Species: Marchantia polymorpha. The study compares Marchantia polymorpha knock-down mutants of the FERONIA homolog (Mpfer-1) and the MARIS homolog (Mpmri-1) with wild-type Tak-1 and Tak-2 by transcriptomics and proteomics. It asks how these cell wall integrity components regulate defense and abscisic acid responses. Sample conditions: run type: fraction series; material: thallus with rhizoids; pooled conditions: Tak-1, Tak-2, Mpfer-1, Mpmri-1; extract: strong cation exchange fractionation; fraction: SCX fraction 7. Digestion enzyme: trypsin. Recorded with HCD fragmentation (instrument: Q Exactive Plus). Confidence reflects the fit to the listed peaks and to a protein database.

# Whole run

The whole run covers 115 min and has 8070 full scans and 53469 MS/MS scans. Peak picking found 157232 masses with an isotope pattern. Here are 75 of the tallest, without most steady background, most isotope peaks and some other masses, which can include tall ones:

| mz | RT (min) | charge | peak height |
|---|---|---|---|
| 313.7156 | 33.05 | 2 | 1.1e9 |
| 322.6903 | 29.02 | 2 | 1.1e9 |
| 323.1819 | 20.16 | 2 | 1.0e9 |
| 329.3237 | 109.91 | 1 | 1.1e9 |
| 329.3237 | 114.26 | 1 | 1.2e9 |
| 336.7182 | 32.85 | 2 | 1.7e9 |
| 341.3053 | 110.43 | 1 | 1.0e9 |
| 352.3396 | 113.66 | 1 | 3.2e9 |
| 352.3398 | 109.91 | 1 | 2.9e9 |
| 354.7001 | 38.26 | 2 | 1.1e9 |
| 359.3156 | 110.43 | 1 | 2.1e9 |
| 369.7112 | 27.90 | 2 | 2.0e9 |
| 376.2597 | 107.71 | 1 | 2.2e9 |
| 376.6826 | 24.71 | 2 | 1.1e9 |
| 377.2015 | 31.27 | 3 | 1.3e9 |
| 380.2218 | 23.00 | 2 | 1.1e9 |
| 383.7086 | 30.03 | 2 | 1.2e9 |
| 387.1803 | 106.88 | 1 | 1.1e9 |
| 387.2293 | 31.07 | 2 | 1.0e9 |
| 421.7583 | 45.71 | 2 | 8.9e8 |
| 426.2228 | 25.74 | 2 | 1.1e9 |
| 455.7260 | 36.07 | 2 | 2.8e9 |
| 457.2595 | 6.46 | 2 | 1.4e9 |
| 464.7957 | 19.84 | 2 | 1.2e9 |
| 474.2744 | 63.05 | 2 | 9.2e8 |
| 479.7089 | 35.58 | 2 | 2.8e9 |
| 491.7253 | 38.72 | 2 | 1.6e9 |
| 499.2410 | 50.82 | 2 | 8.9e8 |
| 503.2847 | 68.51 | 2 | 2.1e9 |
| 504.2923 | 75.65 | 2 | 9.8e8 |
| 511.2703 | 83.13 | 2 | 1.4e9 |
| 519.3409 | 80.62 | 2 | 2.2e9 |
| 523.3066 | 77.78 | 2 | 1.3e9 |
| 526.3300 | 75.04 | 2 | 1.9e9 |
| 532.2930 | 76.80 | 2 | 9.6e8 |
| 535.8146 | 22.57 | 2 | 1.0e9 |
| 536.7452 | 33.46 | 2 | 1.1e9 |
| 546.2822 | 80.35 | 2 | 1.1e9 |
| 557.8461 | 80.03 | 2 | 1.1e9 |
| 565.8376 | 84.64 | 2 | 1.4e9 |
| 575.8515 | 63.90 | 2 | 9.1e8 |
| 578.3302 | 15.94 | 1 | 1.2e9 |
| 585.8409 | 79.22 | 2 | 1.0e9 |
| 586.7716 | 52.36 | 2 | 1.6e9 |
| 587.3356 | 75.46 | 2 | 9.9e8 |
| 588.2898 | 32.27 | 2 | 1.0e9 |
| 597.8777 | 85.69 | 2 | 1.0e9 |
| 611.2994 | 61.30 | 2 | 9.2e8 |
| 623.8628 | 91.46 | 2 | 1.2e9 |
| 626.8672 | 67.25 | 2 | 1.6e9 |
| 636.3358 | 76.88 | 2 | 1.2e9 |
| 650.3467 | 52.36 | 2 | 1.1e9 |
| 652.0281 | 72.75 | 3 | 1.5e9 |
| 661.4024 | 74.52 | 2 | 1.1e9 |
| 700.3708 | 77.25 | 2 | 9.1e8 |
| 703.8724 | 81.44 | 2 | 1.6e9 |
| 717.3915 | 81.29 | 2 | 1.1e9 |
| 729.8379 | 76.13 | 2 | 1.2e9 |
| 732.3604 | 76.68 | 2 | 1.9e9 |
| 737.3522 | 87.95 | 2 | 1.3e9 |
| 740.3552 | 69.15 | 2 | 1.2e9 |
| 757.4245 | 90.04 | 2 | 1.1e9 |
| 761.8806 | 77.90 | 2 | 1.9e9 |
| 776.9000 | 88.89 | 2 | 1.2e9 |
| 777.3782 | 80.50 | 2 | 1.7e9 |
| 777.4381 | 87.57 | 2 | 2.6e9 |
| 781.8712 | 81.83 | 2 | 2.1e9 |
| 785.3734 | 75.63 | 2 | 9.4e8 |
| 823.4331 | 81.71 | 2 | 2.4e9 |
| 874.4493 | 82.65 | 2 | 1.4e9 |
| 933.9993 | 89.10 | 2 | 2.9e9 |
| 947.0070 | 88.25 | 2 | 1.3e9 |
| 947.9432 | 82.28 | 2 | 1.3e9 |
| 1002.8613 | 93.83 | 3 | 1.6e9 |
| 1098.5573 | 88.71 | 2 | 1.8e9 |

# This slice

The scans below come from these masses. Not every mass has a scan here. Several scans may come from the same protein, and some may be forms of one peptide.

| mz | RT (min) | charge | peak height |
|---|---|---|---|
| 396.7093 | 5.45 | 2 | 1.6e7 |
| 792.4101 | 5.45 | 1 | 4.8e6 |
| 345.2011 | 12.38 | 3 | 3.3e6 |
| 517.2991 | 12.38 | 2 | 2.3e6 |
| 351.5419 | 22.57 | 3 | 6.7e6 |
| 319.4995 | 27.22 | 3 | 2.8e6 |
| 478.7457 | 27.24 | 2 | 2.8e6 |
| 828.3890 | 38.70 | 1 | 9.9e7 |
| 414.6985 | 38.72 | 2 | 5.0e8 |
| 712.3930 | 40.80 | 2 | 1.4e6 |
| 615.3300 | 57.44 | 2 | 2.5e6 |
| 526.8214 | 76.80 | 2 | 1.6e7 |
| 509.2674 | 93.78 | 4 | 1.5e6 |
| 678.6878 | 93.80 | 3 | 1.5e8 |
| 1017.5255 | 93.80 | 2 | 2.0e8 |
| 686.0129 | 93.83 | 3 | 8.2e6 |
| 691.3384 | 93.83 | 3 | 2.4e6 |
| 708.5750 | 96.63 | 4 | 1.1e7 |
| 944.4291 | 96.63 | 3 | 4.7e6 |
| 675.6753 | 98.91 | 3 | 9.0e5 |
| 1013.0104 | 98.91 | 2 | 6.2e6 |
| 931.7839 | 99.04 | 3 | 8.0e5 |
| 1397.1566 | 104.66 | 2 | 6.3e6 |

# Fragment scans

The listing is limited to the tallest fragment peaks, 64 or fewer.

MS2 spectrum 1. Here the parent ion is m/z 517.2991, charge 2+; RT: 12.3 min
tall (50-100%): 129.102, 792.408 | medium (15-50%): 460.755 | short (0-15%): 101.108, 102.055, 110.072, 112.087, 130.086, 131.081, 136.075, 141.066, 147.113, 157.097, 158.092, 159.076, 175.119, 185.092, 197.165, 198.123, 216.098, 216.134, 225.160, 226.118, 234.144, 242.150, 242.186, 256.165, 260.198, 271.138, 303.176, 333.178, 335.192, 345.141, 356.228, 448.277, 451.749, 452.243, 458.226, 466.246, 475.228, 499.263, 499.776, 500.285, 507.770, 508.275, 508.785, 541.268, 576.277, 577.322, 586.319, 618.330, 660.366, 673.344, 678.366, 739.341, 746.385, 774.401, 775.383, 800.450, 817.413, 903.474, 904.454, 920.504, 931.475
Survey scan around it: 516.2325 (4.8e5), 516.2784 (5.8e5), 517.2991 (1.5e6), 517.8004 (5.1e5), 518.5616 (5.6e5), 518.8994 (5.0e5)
Match: LKNTELTSK (0.99)
Source protein: Carbonic anhydrase (Mp_6g07320, A0AAF6BPH0)
Fragment matches: [(101.108, "Imm-K"), (102.055, "Imm-E"), (129.102, "y1-18"), (130.086, "y1-17"), (147.113, "y1"), (216.098, "int(NT)"), (216.134, "y2-18"), (225.160, "b2-17"), (234.144, "y2"), (242.186, "b2"), (335.192, "y3"), (345.141, "int(NTE)"), (356.228, "b3"), (448.277, "y4"), (451.749, "y8-18^2"), (452.243, "y8-17^2"), (458.226, "int(NTEL)"), (460.755, "y8^2"), (508.785, "precursor-17^2"), (577.322, "y5"), (586.319, "b5"), (678.366, "y6"), (774.401, "y7-18"), (775.383, "y7-17"), (792.408, "y7"), (800.450, "b7"), (903.474, "y8-17"), (920.504, "y8")]

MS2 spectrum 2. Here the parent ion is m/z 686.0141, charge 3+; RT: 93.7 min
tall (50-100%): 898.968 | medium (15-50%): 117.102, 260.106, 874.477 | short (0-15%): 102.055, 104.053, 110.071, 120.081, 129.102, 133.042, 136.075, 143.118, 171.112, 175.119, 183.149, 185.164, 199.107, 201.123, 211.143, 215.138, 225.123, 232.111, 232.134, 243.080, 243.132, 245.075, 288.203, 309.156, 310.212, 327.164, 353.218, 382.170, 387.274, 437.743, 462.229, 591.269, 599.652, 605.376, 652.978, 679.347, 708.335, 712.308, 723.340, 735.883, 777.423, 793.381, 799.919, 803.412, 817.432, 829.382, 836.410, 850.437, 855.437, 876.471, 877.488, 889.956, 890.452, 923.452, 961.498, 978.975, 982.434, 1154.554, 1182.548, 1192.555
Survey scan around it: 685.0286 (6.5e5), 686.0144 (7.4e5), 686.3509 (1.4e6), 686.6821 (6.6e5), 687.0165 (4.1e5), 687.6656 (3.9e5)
Match: unassigned

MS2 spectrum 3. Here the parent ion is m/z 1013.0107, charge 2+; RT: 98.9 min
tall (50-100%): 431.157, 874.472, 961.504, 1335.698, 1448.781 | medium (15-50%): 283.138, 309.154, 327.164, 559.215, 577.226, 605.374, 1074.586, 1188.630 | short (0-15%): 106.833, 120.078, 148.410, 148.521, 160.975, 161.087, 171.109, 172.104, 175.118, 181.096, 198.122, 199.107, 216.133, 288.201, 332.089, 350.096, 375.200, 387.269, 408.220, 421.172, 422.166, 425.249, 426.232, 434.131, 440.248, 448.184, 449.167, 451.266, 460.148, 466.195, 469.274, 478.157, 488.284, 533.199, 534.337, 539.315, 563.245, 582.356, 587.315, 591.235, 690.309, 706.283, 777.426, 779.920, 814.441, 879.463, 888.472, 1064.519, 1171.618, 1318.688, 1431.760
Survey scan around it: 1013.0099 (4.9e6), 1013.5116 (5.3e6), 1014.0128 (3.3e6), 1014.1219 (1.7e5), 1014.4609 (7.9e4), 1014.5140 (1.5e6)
Match: VC[+47.9847]PTQIFNLSPGDAFVIR (0.85)
Source protein: Carbonic anhydrase (Mp_6g07320, A0AAF6BPH0)
Fragment matches: [(120.078, "Imm-F"), (175.118, "y1"), (181.096, "int(PT-18)"), (199.107, "int(PT)"), (288.201, "y2"), (309.154, "int(PTQ-18)"), (327.164, "int(PTQ)"), (375.200, "int(IFN)"), (387.269, "y3"), (421.172, "a4"), (431.157, "b4-18"), (440.248, "int(PTQI)"), (449.167, "b4"), (478.157, "int(C[+47.9847]PTQ)"), (488.284, "int(IFNL)"), (534.337, "y4"), (559.215, "b5-18"), (577.226, "b5"), (587.315, "int(PTQIF)"), (605.374, "y5"), (690.309, "b6"), (777.426, "y7"), (779.920, "y14-18^2"), (874.472, "y8"), (879.463, "y16-17^2"), (961.504, "y9"), (1074.586, "y10"), (1188.630, "y11"), (1335.698, "y12"), (1431.760, "y13-17"), (1448.781, "y13")]

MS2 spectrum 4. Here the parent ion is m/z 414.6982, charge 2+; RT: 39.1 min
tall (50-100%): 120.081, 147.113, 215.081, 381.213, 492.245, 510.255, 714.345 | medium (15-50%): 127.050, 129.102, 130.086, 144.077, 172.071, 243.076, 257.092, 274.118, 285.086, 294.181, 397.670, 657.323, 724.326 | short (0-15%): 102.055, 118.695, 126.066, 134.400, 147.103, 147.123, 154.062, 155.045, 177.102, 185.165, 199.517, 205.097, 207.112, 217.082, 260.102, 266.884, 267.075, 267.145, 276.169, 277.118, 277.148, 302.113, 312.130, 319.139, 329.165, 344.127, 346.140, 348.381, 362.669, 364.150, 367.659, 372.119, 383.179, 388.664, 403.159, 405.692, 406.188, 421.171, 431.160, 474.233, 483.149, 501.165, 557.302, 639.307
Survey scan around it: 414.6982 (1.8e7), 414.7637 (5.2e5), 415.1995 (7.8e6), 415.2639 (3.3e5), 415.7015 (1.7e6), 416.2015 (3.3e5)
Match: NGFESFK (0.99)
Source protein: Carbonic anhydrase (Mp_6g07320, A0AAF6BPH0)
Fragment matches: [(102.055, "Imm-E"), (120.081, "Imm-F"), (129.102, "y1-18"), (130.086, "y1-17"), (144.077, "a2"), (147.113, "y1"), (154.062, "b2-18"), (155.045, "b2-17"), (172.071, "b2"), (177.102, "int(GF-28)"), (205.097, "int(GF)"), (217.082, "int(ES)"), (276.169, "y2-18"), (277.118, "int(FE)"), (294.181, "y2"), (302.113, "b3-17"), (319.139, "b3"), (329.165, "y5^2"), (346.140, "int(FES-18)"), (364.150, "int(FES)"), (381.213, "y3"), (405.692, "precursor-18^2"), (406.188, "precursor-17^2"), (421.171, "int(GFES)"), (431.160, "b4-17"), (492.245, "y4-18"), (510.255, "y4"), (639.307, "y5-18"), (657.323, "y5"), (714.345, "y6")]

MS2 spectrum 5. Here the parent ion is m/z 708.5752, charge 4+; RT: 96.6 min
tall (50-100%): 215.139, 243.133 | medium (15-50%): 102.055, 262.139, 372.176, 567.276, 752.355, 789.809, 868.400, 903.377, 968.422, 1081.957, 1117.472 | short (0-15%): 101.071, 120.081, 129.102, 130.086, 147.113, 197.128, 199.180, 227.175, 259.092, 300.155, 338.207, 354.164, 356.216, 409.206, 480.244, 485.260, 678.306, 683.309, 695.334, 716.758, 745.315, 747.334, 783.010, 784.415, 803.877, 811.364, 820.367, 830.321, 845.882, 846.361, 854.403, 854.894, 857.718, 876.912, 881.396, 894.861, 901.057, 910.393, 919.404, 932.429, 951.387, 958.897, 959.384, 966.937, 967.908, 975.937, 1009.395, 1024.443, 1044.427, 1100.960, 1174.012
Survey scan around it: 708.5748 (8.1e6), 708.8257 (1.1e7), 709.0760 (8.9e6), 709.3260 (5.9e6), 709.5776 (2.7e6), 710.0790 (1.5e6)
Match: LEELLADLENLSVEEQSEGQSAFDK plus a calcium ion in place of two protons (+37.947 Da), site not determined (0.90)
Source protein: Carbonic anhydrase (Mp_6g07320, A0AAF6BPH0)
Fragment matches: [(101.071, "Imm-Q"), (102.055, "Imm-E"), (120.081, "Imm-F"), (129.102, "y1-18"), (130.086, "y1-17"), (147.113, "y1"), (199.180, "int(LL-28)"), (215.139, "a2"), (227.175, "int(LL)"), (243.133, "b2"), (259.092, "int(EE)"), (262.139, "y2"), (300.155, "int(LAD)"), (338.207, "int(ELL-18)"), (354.164, "b3-18"), (356.216, "int(ELL)"), (372.176, "b3"), (409.206, "y3"), (480.244, "y4"), (485.260, "b4"), (567.276, "y5"), (678.306, "y6-17"), (695.334, "y6"), (752.355, "y7"), (789.809, "y14^2"), (846.361, "y15^2"), (881.396, "y8"), (894.861, "y16-17^2"), (903.377, "y16^2"), (958.897, "y17-18^2"), (959.384, "y17-17^2"), (968.422, "y9"), (1024.443, "y18^2"), (1081.957, "y19^2"), (1117.472, "y20^2"), (1174.012, "y21^2")]

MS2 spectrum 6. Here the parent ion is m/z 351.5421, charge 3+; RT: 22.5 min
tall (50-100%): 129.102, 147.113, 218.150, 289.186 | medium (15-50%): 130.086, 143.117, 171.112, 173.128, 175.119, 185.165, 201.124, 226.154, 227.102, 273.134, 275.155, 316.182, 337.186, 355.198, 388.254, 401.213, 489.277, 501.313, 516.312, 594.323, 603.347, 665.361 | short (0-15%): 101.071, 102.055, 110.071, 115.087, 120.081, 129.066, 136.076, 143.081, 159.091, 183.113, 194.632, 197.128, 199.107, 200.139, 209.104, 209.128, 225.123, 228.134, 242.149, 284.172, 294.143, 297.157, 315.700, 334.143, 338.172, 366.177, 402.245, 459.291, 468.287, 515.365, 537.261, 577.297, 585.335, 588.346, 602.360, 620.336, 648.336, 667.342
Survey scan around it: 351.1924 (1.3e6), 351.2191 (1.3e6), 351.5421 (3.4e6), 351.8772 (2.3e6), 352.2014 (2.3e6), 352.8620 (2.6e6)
Match: KPELS[-18.0106]GAVAAK (0.70); or KPE[-18.0106]LSGAVAAK (0.10)
The peaks do not settle the modification site.
Source protein: Carbonic anhydrase (Mp_6g07320, A0AAF6BPH0), if the peptide is right
Fragment matches under the best match: [(101.071, "int(GA-28)"), (102.055, "Imm-E"), (115.087, "int(AA-28)"), (129.066, "int(GA)"), (129.102, "y1-18"), (130.086, "y1-17"), (143.081, "int(AA)"), (143.117, "int(AV-28)"), (147.113, "y1"), (171.112, "int(AV)"), (183.113, "int(LS[-18.0106])"), (194.632, "y4^2"), (199.107, "int(PE-28)"), (200.139, "y2-18"), (201.124, "y2-17"), (209.128, "b2-17"), (218.150, "y2"), (226.154, "b2"), (227.102, "int(PE)"), (228.134, "int(GAV)"), (242.149, "int(AVA)"), (289.186, "y3"), (297.157, "int(S[-18.0106]GAV)"), (337.186, "b3-18"), (338.172, "b3-17"), (355.198, "b3"), (388.254, "y4"), (459.291, "y5"), (516.312, "y6"), (577.297, "b6-17"), (585.335, "y7"), (594.323, "b6"), (648.336, "b7-17"), (665.361, "b7")]

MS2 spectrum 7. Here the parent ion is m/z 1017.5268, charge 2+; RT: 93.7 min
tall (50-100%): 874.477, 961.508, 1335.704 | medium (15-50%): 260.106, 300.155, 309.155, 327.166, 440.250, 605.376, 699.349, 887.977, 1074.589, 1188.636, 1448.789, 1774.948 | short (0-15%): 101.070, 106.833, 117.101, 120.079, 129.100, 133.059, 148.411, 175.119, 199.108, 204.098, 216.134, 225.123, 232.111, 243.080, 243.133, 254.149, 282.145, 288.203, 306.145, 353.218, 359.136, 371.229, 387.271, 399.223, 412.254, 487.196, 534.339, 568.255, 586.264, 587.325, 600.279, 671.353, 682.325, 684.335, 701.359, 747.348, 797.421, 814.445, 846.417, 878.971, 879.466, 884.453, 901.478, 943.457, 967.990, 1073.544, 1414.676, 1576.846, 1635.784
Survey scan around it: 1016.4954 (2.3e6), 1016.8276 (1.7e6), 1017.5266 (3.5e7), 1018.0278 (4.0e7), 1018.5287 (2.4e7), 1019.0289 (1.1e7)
Relative to scan 3, this peptide measures about 9.03 Da heavier. The peaks in common include scan 3's y4, y5, y8, y9, y10, y11, y12 and y13. Moved by the same mass: scan 3's b5 to 586.264, b6 to 699.349.
Match: VC[+57.0215]PTQIFNLSPGDAFVIR (0.99)
Source protein: Carbonic anhydrase (Mp_6g07320, A0AAF6BPH0)
Fragment matches: [(101.070, "Imm-Q"), (120.079, "Imm-F"), (175.119, "y1"), (199.108, "int(PT)"), (232.111, "a2"), (260.106, "b2"), (288.203, "y2"), (309.155, "int(PTQ-18)"), (327.166, "int(PTQ)"), (359.136, "int(C[+57.0215]PT)"), (387.271, "y3"), (440.250, "int(PTQI)"), (487.196, "int(C[+57.0215]PTQ)"), (534.339, "y4"), (568.255, "b5-18"), (586.264, "b5"), (605.376, "y5"), (671.353, "a6"), (682.325, "b6-17"), (699.349, "b6"), (701.359, "int(PTQIFN)"), (846.417, "b7"), (874.477, "y8"), (878.971, "y16-18^2"), (879.466, "y16-17^2"), (887.977, "y16^2"), (961.508, "y9"), (967.990, "y17^2"), (1073.544, "b9"), (1074.589, "y10"), (1188.636, "y11"), (1335.704, "y12"), (1448.789, "y13"), (1576.846, "y14"), (1774.948, "y16")]

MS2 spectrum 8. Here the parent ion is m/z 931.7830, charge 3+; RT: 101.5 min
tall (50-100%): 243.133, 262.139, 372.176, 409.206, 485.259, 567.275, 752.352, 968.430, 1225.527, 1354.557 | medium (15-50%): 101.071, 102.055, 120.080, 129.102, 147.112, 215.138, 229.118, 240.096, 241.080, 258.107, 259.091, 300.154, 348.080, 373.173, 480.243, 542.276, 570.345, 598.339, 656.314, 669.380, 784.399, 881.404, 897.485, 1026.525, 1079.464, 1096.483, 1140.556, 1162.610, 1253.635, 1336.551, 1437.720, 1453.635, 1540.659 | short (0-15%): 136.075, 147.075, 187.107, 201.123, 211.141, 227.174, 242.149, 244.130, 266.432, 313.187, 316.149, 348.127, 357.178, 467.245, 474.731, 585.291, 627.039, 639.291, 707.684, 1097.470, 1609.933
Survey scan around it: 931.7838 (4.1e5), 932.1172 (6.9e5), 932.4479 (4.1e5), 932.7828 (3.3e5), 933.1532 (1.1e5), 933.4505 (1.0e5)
Against scan 5, this peptide measures about 37.94 Da lighter. Recurring here: scan 5's y1, y2, y3, y4, y5, y7, y8 and y9.
Match: LEELLADLENLSVEEQSEGQSAFDK (0.99)
Source protein: Carbonic anhydrase (Mp_6g07320, A0AAF6BPH0)
Fragment matches: [(101.071, "Imm-Q"), (102.055, "Imm-E"), (120.080, "Imm-F"), (129.102, "y1-18"), (147.112, "y1"), (187.107, "int(SV)"), (201.123, "int(LS)"), (215.138, "a2"), (227.174, "int(LL)"), (229.118, "int(DL)"), (240.096, "int(EQ-18)"), (241.080, "int(EE-18)"), (243.133, "b2"), (244.130, "y2-18"), (258.107, "int(EQ)"), (259.091, "int(EE)"), (262.139, "y2"), (300.154, "int(LAD)"), (316.149, "int(SVE)"), (357.178, "int(LEN)"), (372.176, "b3"), (409.206, "y3"), (467.245, "b4-18"), (480.243, "y4"), (485.259, "b4"), (567.275, "y5"), (570.345, "a5"), (598.339, "b5"), (669.380, "b6"), (752.352, "y7"), (784.399, "b7"), (881.404, "y8"), (897.485, "b8"), (968.430, "y9"), (1026.525, "b9"), (1079.464, "y10-17"), (1096.483, "y10"), (1140.556, "b10"), (1225.527, "y11"), (1253.635, "b11"), (1336.551, "y12-18"), (1354.557, "y12"), (1453.635, "y13"), (1540.659, "y14")]

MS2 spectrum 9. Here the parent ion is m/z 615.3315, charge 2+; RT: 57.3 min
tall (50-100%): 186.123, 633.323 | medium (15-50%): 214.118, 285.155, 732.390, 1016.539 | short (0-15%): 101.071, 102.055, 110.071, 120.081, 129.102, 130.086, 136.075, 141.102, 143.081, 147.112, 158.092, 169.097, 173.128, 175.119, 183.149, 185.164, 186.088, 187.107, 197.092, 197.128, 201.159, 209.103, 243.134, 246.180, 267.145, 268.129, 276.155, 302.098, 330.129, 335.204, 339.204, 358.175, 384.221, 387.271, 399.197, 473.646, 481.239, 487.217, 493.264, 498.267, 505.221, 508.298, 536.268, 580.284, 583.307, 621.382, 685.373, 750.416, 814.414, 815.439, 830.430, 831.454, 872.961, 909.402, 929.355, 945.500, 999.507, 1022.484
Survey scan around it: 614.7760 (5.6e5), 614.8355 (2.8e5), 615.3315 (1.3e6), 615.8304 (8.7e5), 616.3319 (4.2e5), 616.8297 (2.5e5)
Match: NVANVVPP[+15.9949]FEK (0.70)
Source protein: Carbonic anhydrase (Mp_6g07320, A0AAF6BPH0), if the peptide is right
Fragment matches: [(102.055, "Imm-E"), (120.081, "Imm-F"), (129.102, "y1-18"), (130.086, "y1-17"), (147.112, "y1"), (158.092, "int(AN-28)"), (186.088, "int(AN)"), (186.123, "a2"), (197.092, "b2-17"), (197.128, "int(VP)"), (214.118, "b2"), (267.145, "b3-18"), (268.129, "b3-17"), (276.155, "y2"), (285.155, "b3"), (358.175, "int(PP[+15.9949]F)"), (384.221, "int(VANV)"), (399.197, "b4"), (481.239, "b5-17"), (487.217, "int(PP[+15.9949]FE)"), (498.267, "b5"), (536.268, "y4"), (633.323, "y5"), (732.390, "y6"), (831.454, "y7"), (945.500, "y8"), (999.507, "y9-17"), (1016.539, "y9")]

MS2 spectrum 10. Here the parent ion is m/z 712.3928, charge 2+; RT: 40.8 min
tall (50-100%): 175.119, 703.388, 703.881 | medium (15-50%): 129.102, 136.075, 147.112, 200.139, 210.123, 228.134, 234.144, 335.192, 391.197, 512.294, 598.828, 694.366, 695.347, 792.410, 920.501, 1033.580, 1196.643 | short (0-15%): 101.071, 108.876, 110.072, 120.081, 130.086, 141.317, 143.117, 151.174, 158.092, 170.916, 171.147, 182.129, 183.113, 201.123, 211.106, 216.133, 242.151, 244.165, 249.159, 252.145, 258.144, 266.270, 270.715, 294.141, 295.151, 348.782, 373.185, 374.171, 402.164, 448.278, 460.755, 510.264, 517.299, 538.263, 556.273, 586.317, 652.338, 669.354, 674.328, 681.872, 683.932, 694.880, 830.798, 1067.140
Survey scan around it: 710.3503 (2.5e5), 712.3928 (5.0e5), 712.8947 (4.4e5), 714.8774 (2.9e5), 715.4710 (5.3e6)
Compared with scan 1, the neutral mass is about 390.19 Da heavier. The peaks in common include that scan's y1, y2, y3, y4, y7, y8 and y8^2.
Match: QVYLKNTELTSK (0.99)
Source protein: Carbonic anhydrase (Mp_6g07320, A0AAF6BPH0)
Fragment matches: [(101.071, "a1"), (129.102, "y1-18"), (130.086, "y1-17"), (136.075, "Imm-Y"), (147.112, "y1"), (200.139, "a2"), (210.123, "b2-18"), (211.106, "b2-17"), (216.133, "y2-18"), (228.134, "b2"), (234.144, "y2"), (335.192, "y3"), (373.185, "b3-18"), (374.171, "b3-17"), (391.197, "b3"), (448.278, "y4"), (460.755, "y8^2"), (517.299, "y9^2"), (598.828, "y10^2"), (703.388, "precursor-18^2"), (703.881, "precursor-17^2"), (792.410, "y7"), (920.501, "y8"), (1033.580, "y9"), (1196.643, "y10")]

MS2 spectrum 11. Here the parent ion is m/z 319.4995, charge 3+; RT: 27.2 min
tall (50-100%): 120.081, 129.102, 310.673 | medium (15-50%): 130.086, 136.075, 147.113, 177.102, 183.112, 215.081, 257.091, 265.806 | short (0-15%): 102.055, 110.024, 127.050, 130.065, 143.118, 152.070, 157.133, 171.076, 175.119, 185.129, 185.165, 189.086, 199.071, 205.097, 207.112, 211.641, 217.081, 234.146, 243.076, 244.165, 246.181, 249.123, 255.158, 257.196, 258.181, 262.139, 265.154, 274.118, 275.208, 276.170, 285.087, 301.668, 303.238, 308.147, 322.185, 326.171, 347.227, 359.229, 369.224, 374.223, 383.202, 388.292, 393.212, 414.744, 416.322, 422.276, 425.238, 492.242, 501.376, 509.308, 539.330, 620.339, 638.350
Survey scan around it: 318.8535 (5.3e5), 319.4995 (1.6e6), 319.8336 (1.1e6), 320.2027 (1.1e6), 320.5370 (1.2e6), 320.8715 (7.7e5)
Compared with scan 4, this peptide measures about 128.09 Da heavier. Recurring here: that scan's y1. Moved by the same mass, divided by the ion's charge: that scan's y2 to 422.276 (y3 here), y3 to 509.308 (y4 here), y4 to 638.350 (y5 here), y5^2 to 393.212 (y6^2 here).
Match: NGFESFKK (0.99)
Source protein: Carbonic anhydrase (Mp_6g07320, A0AAF6BPH0)
Fragment matches: [(102.055, "Imm-E"), (120.081, "Imm-F"), (129.102, "y1-18"), (130.086, "y1-17"), (147.113, "y1"), (211.641, "y3^2"), (255.158, "y4^2"), (257.196, "y2-18"), (258.181, "y2-17"), (275.208, "y2"), (310.673, "y5-18^2"), (393.212, "y6^2"), (422.276, "y3"), (492.242, "int(ESFK)"), (509.308, "y4"), (620.339, "y5-18"), (638.350, "y5")]

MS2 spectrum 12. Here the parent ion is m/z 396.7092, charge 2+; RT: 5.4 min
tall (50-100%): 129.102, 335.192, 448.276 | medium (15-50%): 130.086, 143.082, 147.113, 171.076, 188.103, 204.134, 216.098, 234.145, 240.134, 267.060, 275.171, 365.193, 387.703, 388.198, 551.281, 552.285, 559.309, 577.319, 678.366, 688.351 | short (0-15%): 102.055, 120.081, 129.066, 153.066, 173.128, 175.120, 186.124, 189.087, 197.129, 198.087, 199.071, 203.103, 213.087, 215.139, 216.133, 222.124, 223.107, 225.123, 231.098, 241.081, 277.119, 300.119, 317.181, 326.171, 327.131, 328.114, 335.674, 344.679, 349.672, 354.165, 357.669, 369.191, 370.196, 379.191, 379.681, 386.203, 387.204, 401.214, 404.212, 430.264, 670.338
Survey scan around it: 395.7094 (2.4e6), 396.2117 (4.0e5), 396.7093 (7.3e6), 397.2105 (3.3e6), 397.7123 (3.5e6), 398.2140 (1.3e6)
Compared with scan 1, the neutral mass is about 241.18 Da lighter. Recurring here: scan 1's y1, y2, y3, y4, y5 and y6.
Match: NTELTSK (0.99)
Source protein: Carbonic anhydrase (Mp_6g07320, A0AAF6BPH0)
Fragment matches: [(102.055, "Imm-E"), (129.102, "y1-18"), (130.086, "y1-17"), (147.113, "y1"), (171.076, "int(TS-18)"), (188.103, "a2"), (189.087, "int(TS)"), (197.129, "int(LT-18)"), (198.087, "b2-18"), (199.071, "b2-17"), (203.103, "int(TE-28)"), (213.087, "int(TE-18)"), (215.139, "int(LT)"), (216.098, "b2"), (216.133, "y2-18"), (231.098, "int(TE)"), (234.145, "y2"), (317.181, "y3-18"), (327.131, "b3-18"), (328.114, "b3-17"), (335.192, "y3"), (387.703, "precursor-18^2"), (388.198, "precursor-17^2"), (430.264, "y4-18"), (448.276, "y4"), (559.309, "y5-18"), (577.319, "y5"), (678.366, "y6")]

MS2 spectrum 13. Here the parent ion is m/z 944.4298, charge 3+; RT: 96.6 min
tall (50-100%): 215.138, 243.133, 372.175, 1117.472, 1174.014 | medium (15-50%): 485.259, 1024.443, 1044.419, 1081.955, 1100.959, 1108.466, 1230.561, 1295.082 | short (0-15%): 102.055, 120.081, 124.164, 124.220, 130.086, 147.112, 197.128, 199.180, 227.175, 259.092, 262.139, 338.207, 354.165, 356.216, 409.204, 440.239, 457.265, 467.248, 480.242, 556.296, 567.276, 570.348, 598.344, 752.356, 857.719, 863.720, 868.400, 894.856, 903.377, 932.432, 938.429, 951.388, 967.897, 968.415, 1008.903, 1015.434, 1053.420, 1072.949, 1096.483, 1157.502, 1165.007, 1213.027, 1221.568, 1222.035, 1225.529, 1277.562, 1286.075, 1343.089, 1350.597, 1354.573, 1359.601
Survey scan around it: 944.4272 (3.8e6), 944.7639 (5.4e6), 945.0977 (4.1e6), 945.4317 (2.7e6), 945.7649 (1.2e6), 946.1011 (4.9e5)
Same neutral mass as scan 5, at another charge and at about the same time. Recurring here: scan 5's y4, y5, y7, y16^2, y18^2, y19^2, y20^2 and y21^2.
Match: LEELLADLENLSVEEQSEGQSAFDK + a calcium ion in place of two protons (+37.947 Da) (site open) (0.90)
Source protein: Carbonic anhydrase (Mp_6g07320, A0AAF6BPH0)
Fragment matches: [(102.055, "Imm-E"), (120.081, "Imm-F"), (130.086, "y1-17"), (147.112, "y1"), (199.180, "int(LL-28)"), (215.138, "a2"), (227.175, "int(LL)"), (243.133, "b2"), (259.092, "int(EE)"), (262.139, "y2"), (338.207, "int(ELL-18)"), (354.165, "b3-18"), (356.216, "int(ELL)"), (372.175, "b3"), (409.204, "y3"), (457.265, "a4"), (467.248, "b4-18"), (480.242, "y4"), (485.259, "b4"), (567.276, "y5"), (570.348, "a5"), (598.344, "b5"), (752.356, "y7"), (863.720, "y23^3"), (894.856, "y16-17^2"), (903.377, "y16^2"), (938.429, "precursor-18^3"), (967.897, "y17^2"), (1015.434, "y18-18^2"), (1024.443, "y18^2"), (1072.949, "y19-18^2"), (1081.955, "y19^2"), (1096.483, "y10"), (1108.466, "y20-18^2"), (1117.472, "y20^2"), (1165.007, "y21-18^2"), (1174.014, "y21^2"), (1222.035, "y22-17^2"), (1225.529, "y11"), (1230.561, "y22^2"), (1286.075, "y23-18^2"), (1295.082, "y23^2"), (1350.597, "y24-18^2"), (1359.601, "y24^2")]

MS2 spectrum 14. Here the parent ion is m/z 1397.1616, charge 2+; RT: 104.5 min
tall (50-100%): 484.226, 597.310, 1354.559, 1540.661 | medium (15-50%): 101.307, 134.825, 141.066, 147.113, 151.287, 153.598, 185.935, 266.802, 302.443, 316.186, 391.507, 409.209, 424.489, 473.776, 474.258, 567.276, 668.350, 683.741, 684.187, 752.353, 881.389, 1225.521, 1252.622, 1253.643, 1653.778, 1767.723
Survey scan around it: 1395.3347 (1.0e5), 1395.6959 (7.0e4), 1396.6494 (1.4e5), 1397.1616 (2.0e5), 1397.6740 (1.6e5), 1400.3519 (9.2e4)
The same neutral mass as scan 8, at another charge, but 3 min later. The peaks in common include that scan's y1, y3, y5, y7, y8, y11, y12 and y14.
Match: LEELLADLENLSVEEQSEGQSAFDK (0.90)
Source protein: Carbonic anhydrase (Mp_6g07320, A0AAF6BPH0)
Fragment matches: [(147.113, "y1"), (409.209, "y3"), (567.276, "y5"), (752.353, "y7"), (881.389, "y8"), (1225.521, "y11"), (1253.643, "b11"), (1354.559, "y12"), (1540.661, "y14"), (1653.778, "y15")]

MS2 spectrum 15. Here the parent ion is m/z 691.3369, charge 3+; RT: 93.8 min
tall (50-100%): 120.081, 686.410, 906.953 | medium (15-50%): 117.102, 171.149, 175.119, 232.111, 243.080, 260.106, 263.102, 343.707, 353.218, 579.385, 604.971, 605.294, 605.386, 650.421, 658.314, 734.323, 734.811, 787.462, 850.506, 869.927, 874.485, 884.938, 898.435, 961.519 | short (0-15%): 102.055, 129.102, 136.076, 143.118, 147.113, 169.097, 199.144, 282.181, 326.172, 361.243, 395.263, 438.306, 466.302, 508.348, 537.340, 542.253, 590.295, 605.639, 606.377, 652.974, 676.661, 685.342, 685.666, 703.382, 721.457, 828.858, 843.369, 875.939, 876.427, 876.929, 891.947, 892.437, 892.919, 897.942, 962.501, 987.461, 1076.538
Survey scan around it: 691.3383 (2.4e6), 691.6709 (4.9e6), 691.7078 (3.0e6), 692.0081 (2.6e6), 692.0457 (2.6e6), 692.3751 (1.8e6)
Match: none found

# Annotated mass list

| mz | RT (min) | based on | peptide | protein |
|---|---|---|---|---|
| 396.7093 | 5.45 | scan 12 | NTELTSK | Carbonic anhydrase (A0AAF6BPH0) |
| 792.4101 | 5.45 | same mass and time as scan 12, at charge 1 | NTELTSK | Carbonic anhydrase (A0AAF6BPH0) |
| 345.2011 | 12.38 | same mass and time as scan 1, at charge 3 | LKNTELTSK | Carbonic anhydrase (A0AAF6BPH0) |
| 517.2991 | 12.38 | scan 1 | LKNTELTSK | Carbonic anhydrase (A0AAF6BPH0) |
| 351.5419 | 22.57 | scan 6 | KPELS[-18.0106]GAVAAK (uncertain) | Carbonic anhydrase (A0AAF6BPH0), if the peptide is right |
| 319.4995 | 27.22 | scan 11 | NGFESFKK | Carbonic anhydrase (A0AAF6BPH0) |
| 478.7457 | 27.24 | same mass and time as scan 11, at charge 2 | NGFESFKK | Carbonic anhydrase (A0AAF6BPH0) |
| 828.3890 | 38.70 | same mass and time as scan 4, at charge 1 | NGFESFK | Carbonic anhydrase (A0AAF6BPH0) |
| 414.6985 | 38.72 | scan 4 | NGFESFK | Carbonic anhydrase (A0AAF6BPH0) |
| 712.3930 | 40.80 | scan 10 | QVYLKNTELTSK | Carbonic anhydrase (A0AAF6BPH0) |
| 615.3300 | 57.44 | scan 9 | NVANVVPP[+15.9949]FEK (uncertain) | Carbonic anhydrase (A0AAF6BPH0), if the peptide is right |
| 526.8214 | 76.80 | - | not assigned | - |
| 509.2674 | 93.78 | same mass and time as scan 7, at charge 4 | VC[+57.0215]PTQIFNLSPGDAFVIR | Carbonic anhydrase (A0AAF6BPH0) |
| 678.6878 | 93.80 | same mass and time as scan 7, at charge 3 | VC[+57.0215]PTQIFNLSPGDAFVIR | Carbonic anhydrase (A0AAF6BPH0) |
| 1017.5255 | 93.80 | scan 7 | VC[+57.0215]PTQIFNLSPGDAFVIR | Carbonic anhydrase (A0AAF6BPH0) |
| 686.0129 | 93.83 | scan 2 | not assigned | - |
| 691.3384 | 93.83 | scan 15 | not assigned | - |
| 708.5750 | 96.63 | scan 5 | LEELLADLENLSVEEQSEGQSAFDK + a calcium ion in place of two protons (+37.947 Da) (site open) | Carbonic anhydrase (A0AAF6BPH0) |
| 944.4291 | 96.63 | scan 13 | LEELLADLENLSVEEQSEGQSAFDK + a calcium ion in place of two protons (+37.947 Da) (site open) | Carbonic anhydrase (A0AAF6BPH0) |
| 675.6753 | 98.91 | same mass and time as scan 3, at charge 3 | VC[+47.9847]PTQIFNLSPGDAFVIR | Carbonic anhydrase (A0AAF6BPH0) |
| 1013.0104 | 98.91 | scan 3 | VC[+47.9847]PTQIFNLSPGDAFVIR | Carbonic anhydrase (A0AAF6BPH0) |
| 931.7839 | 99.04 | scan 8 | LEELLADLENLSVEEQSEGQSAFDK | Carbonic anhydrase (A0AAF6BPH0) |
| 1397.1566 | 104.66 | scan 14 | LEELLADLENLSVEEQSEGQSAFDK | Carbonic anhydrase (A0AAF6BPH0) |

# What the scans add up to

- Scans 1, 3, 4, 5, 7, 8, 10, 11, 12, 13 and 14: 7 peptides of Carbonic anhydrase (Mp_6g07320, A0AAF6BPH0). These scans cover residues 30-54, 57-76 and 95-112 of its 254 residues. Scans 6 and 9 may belong here too.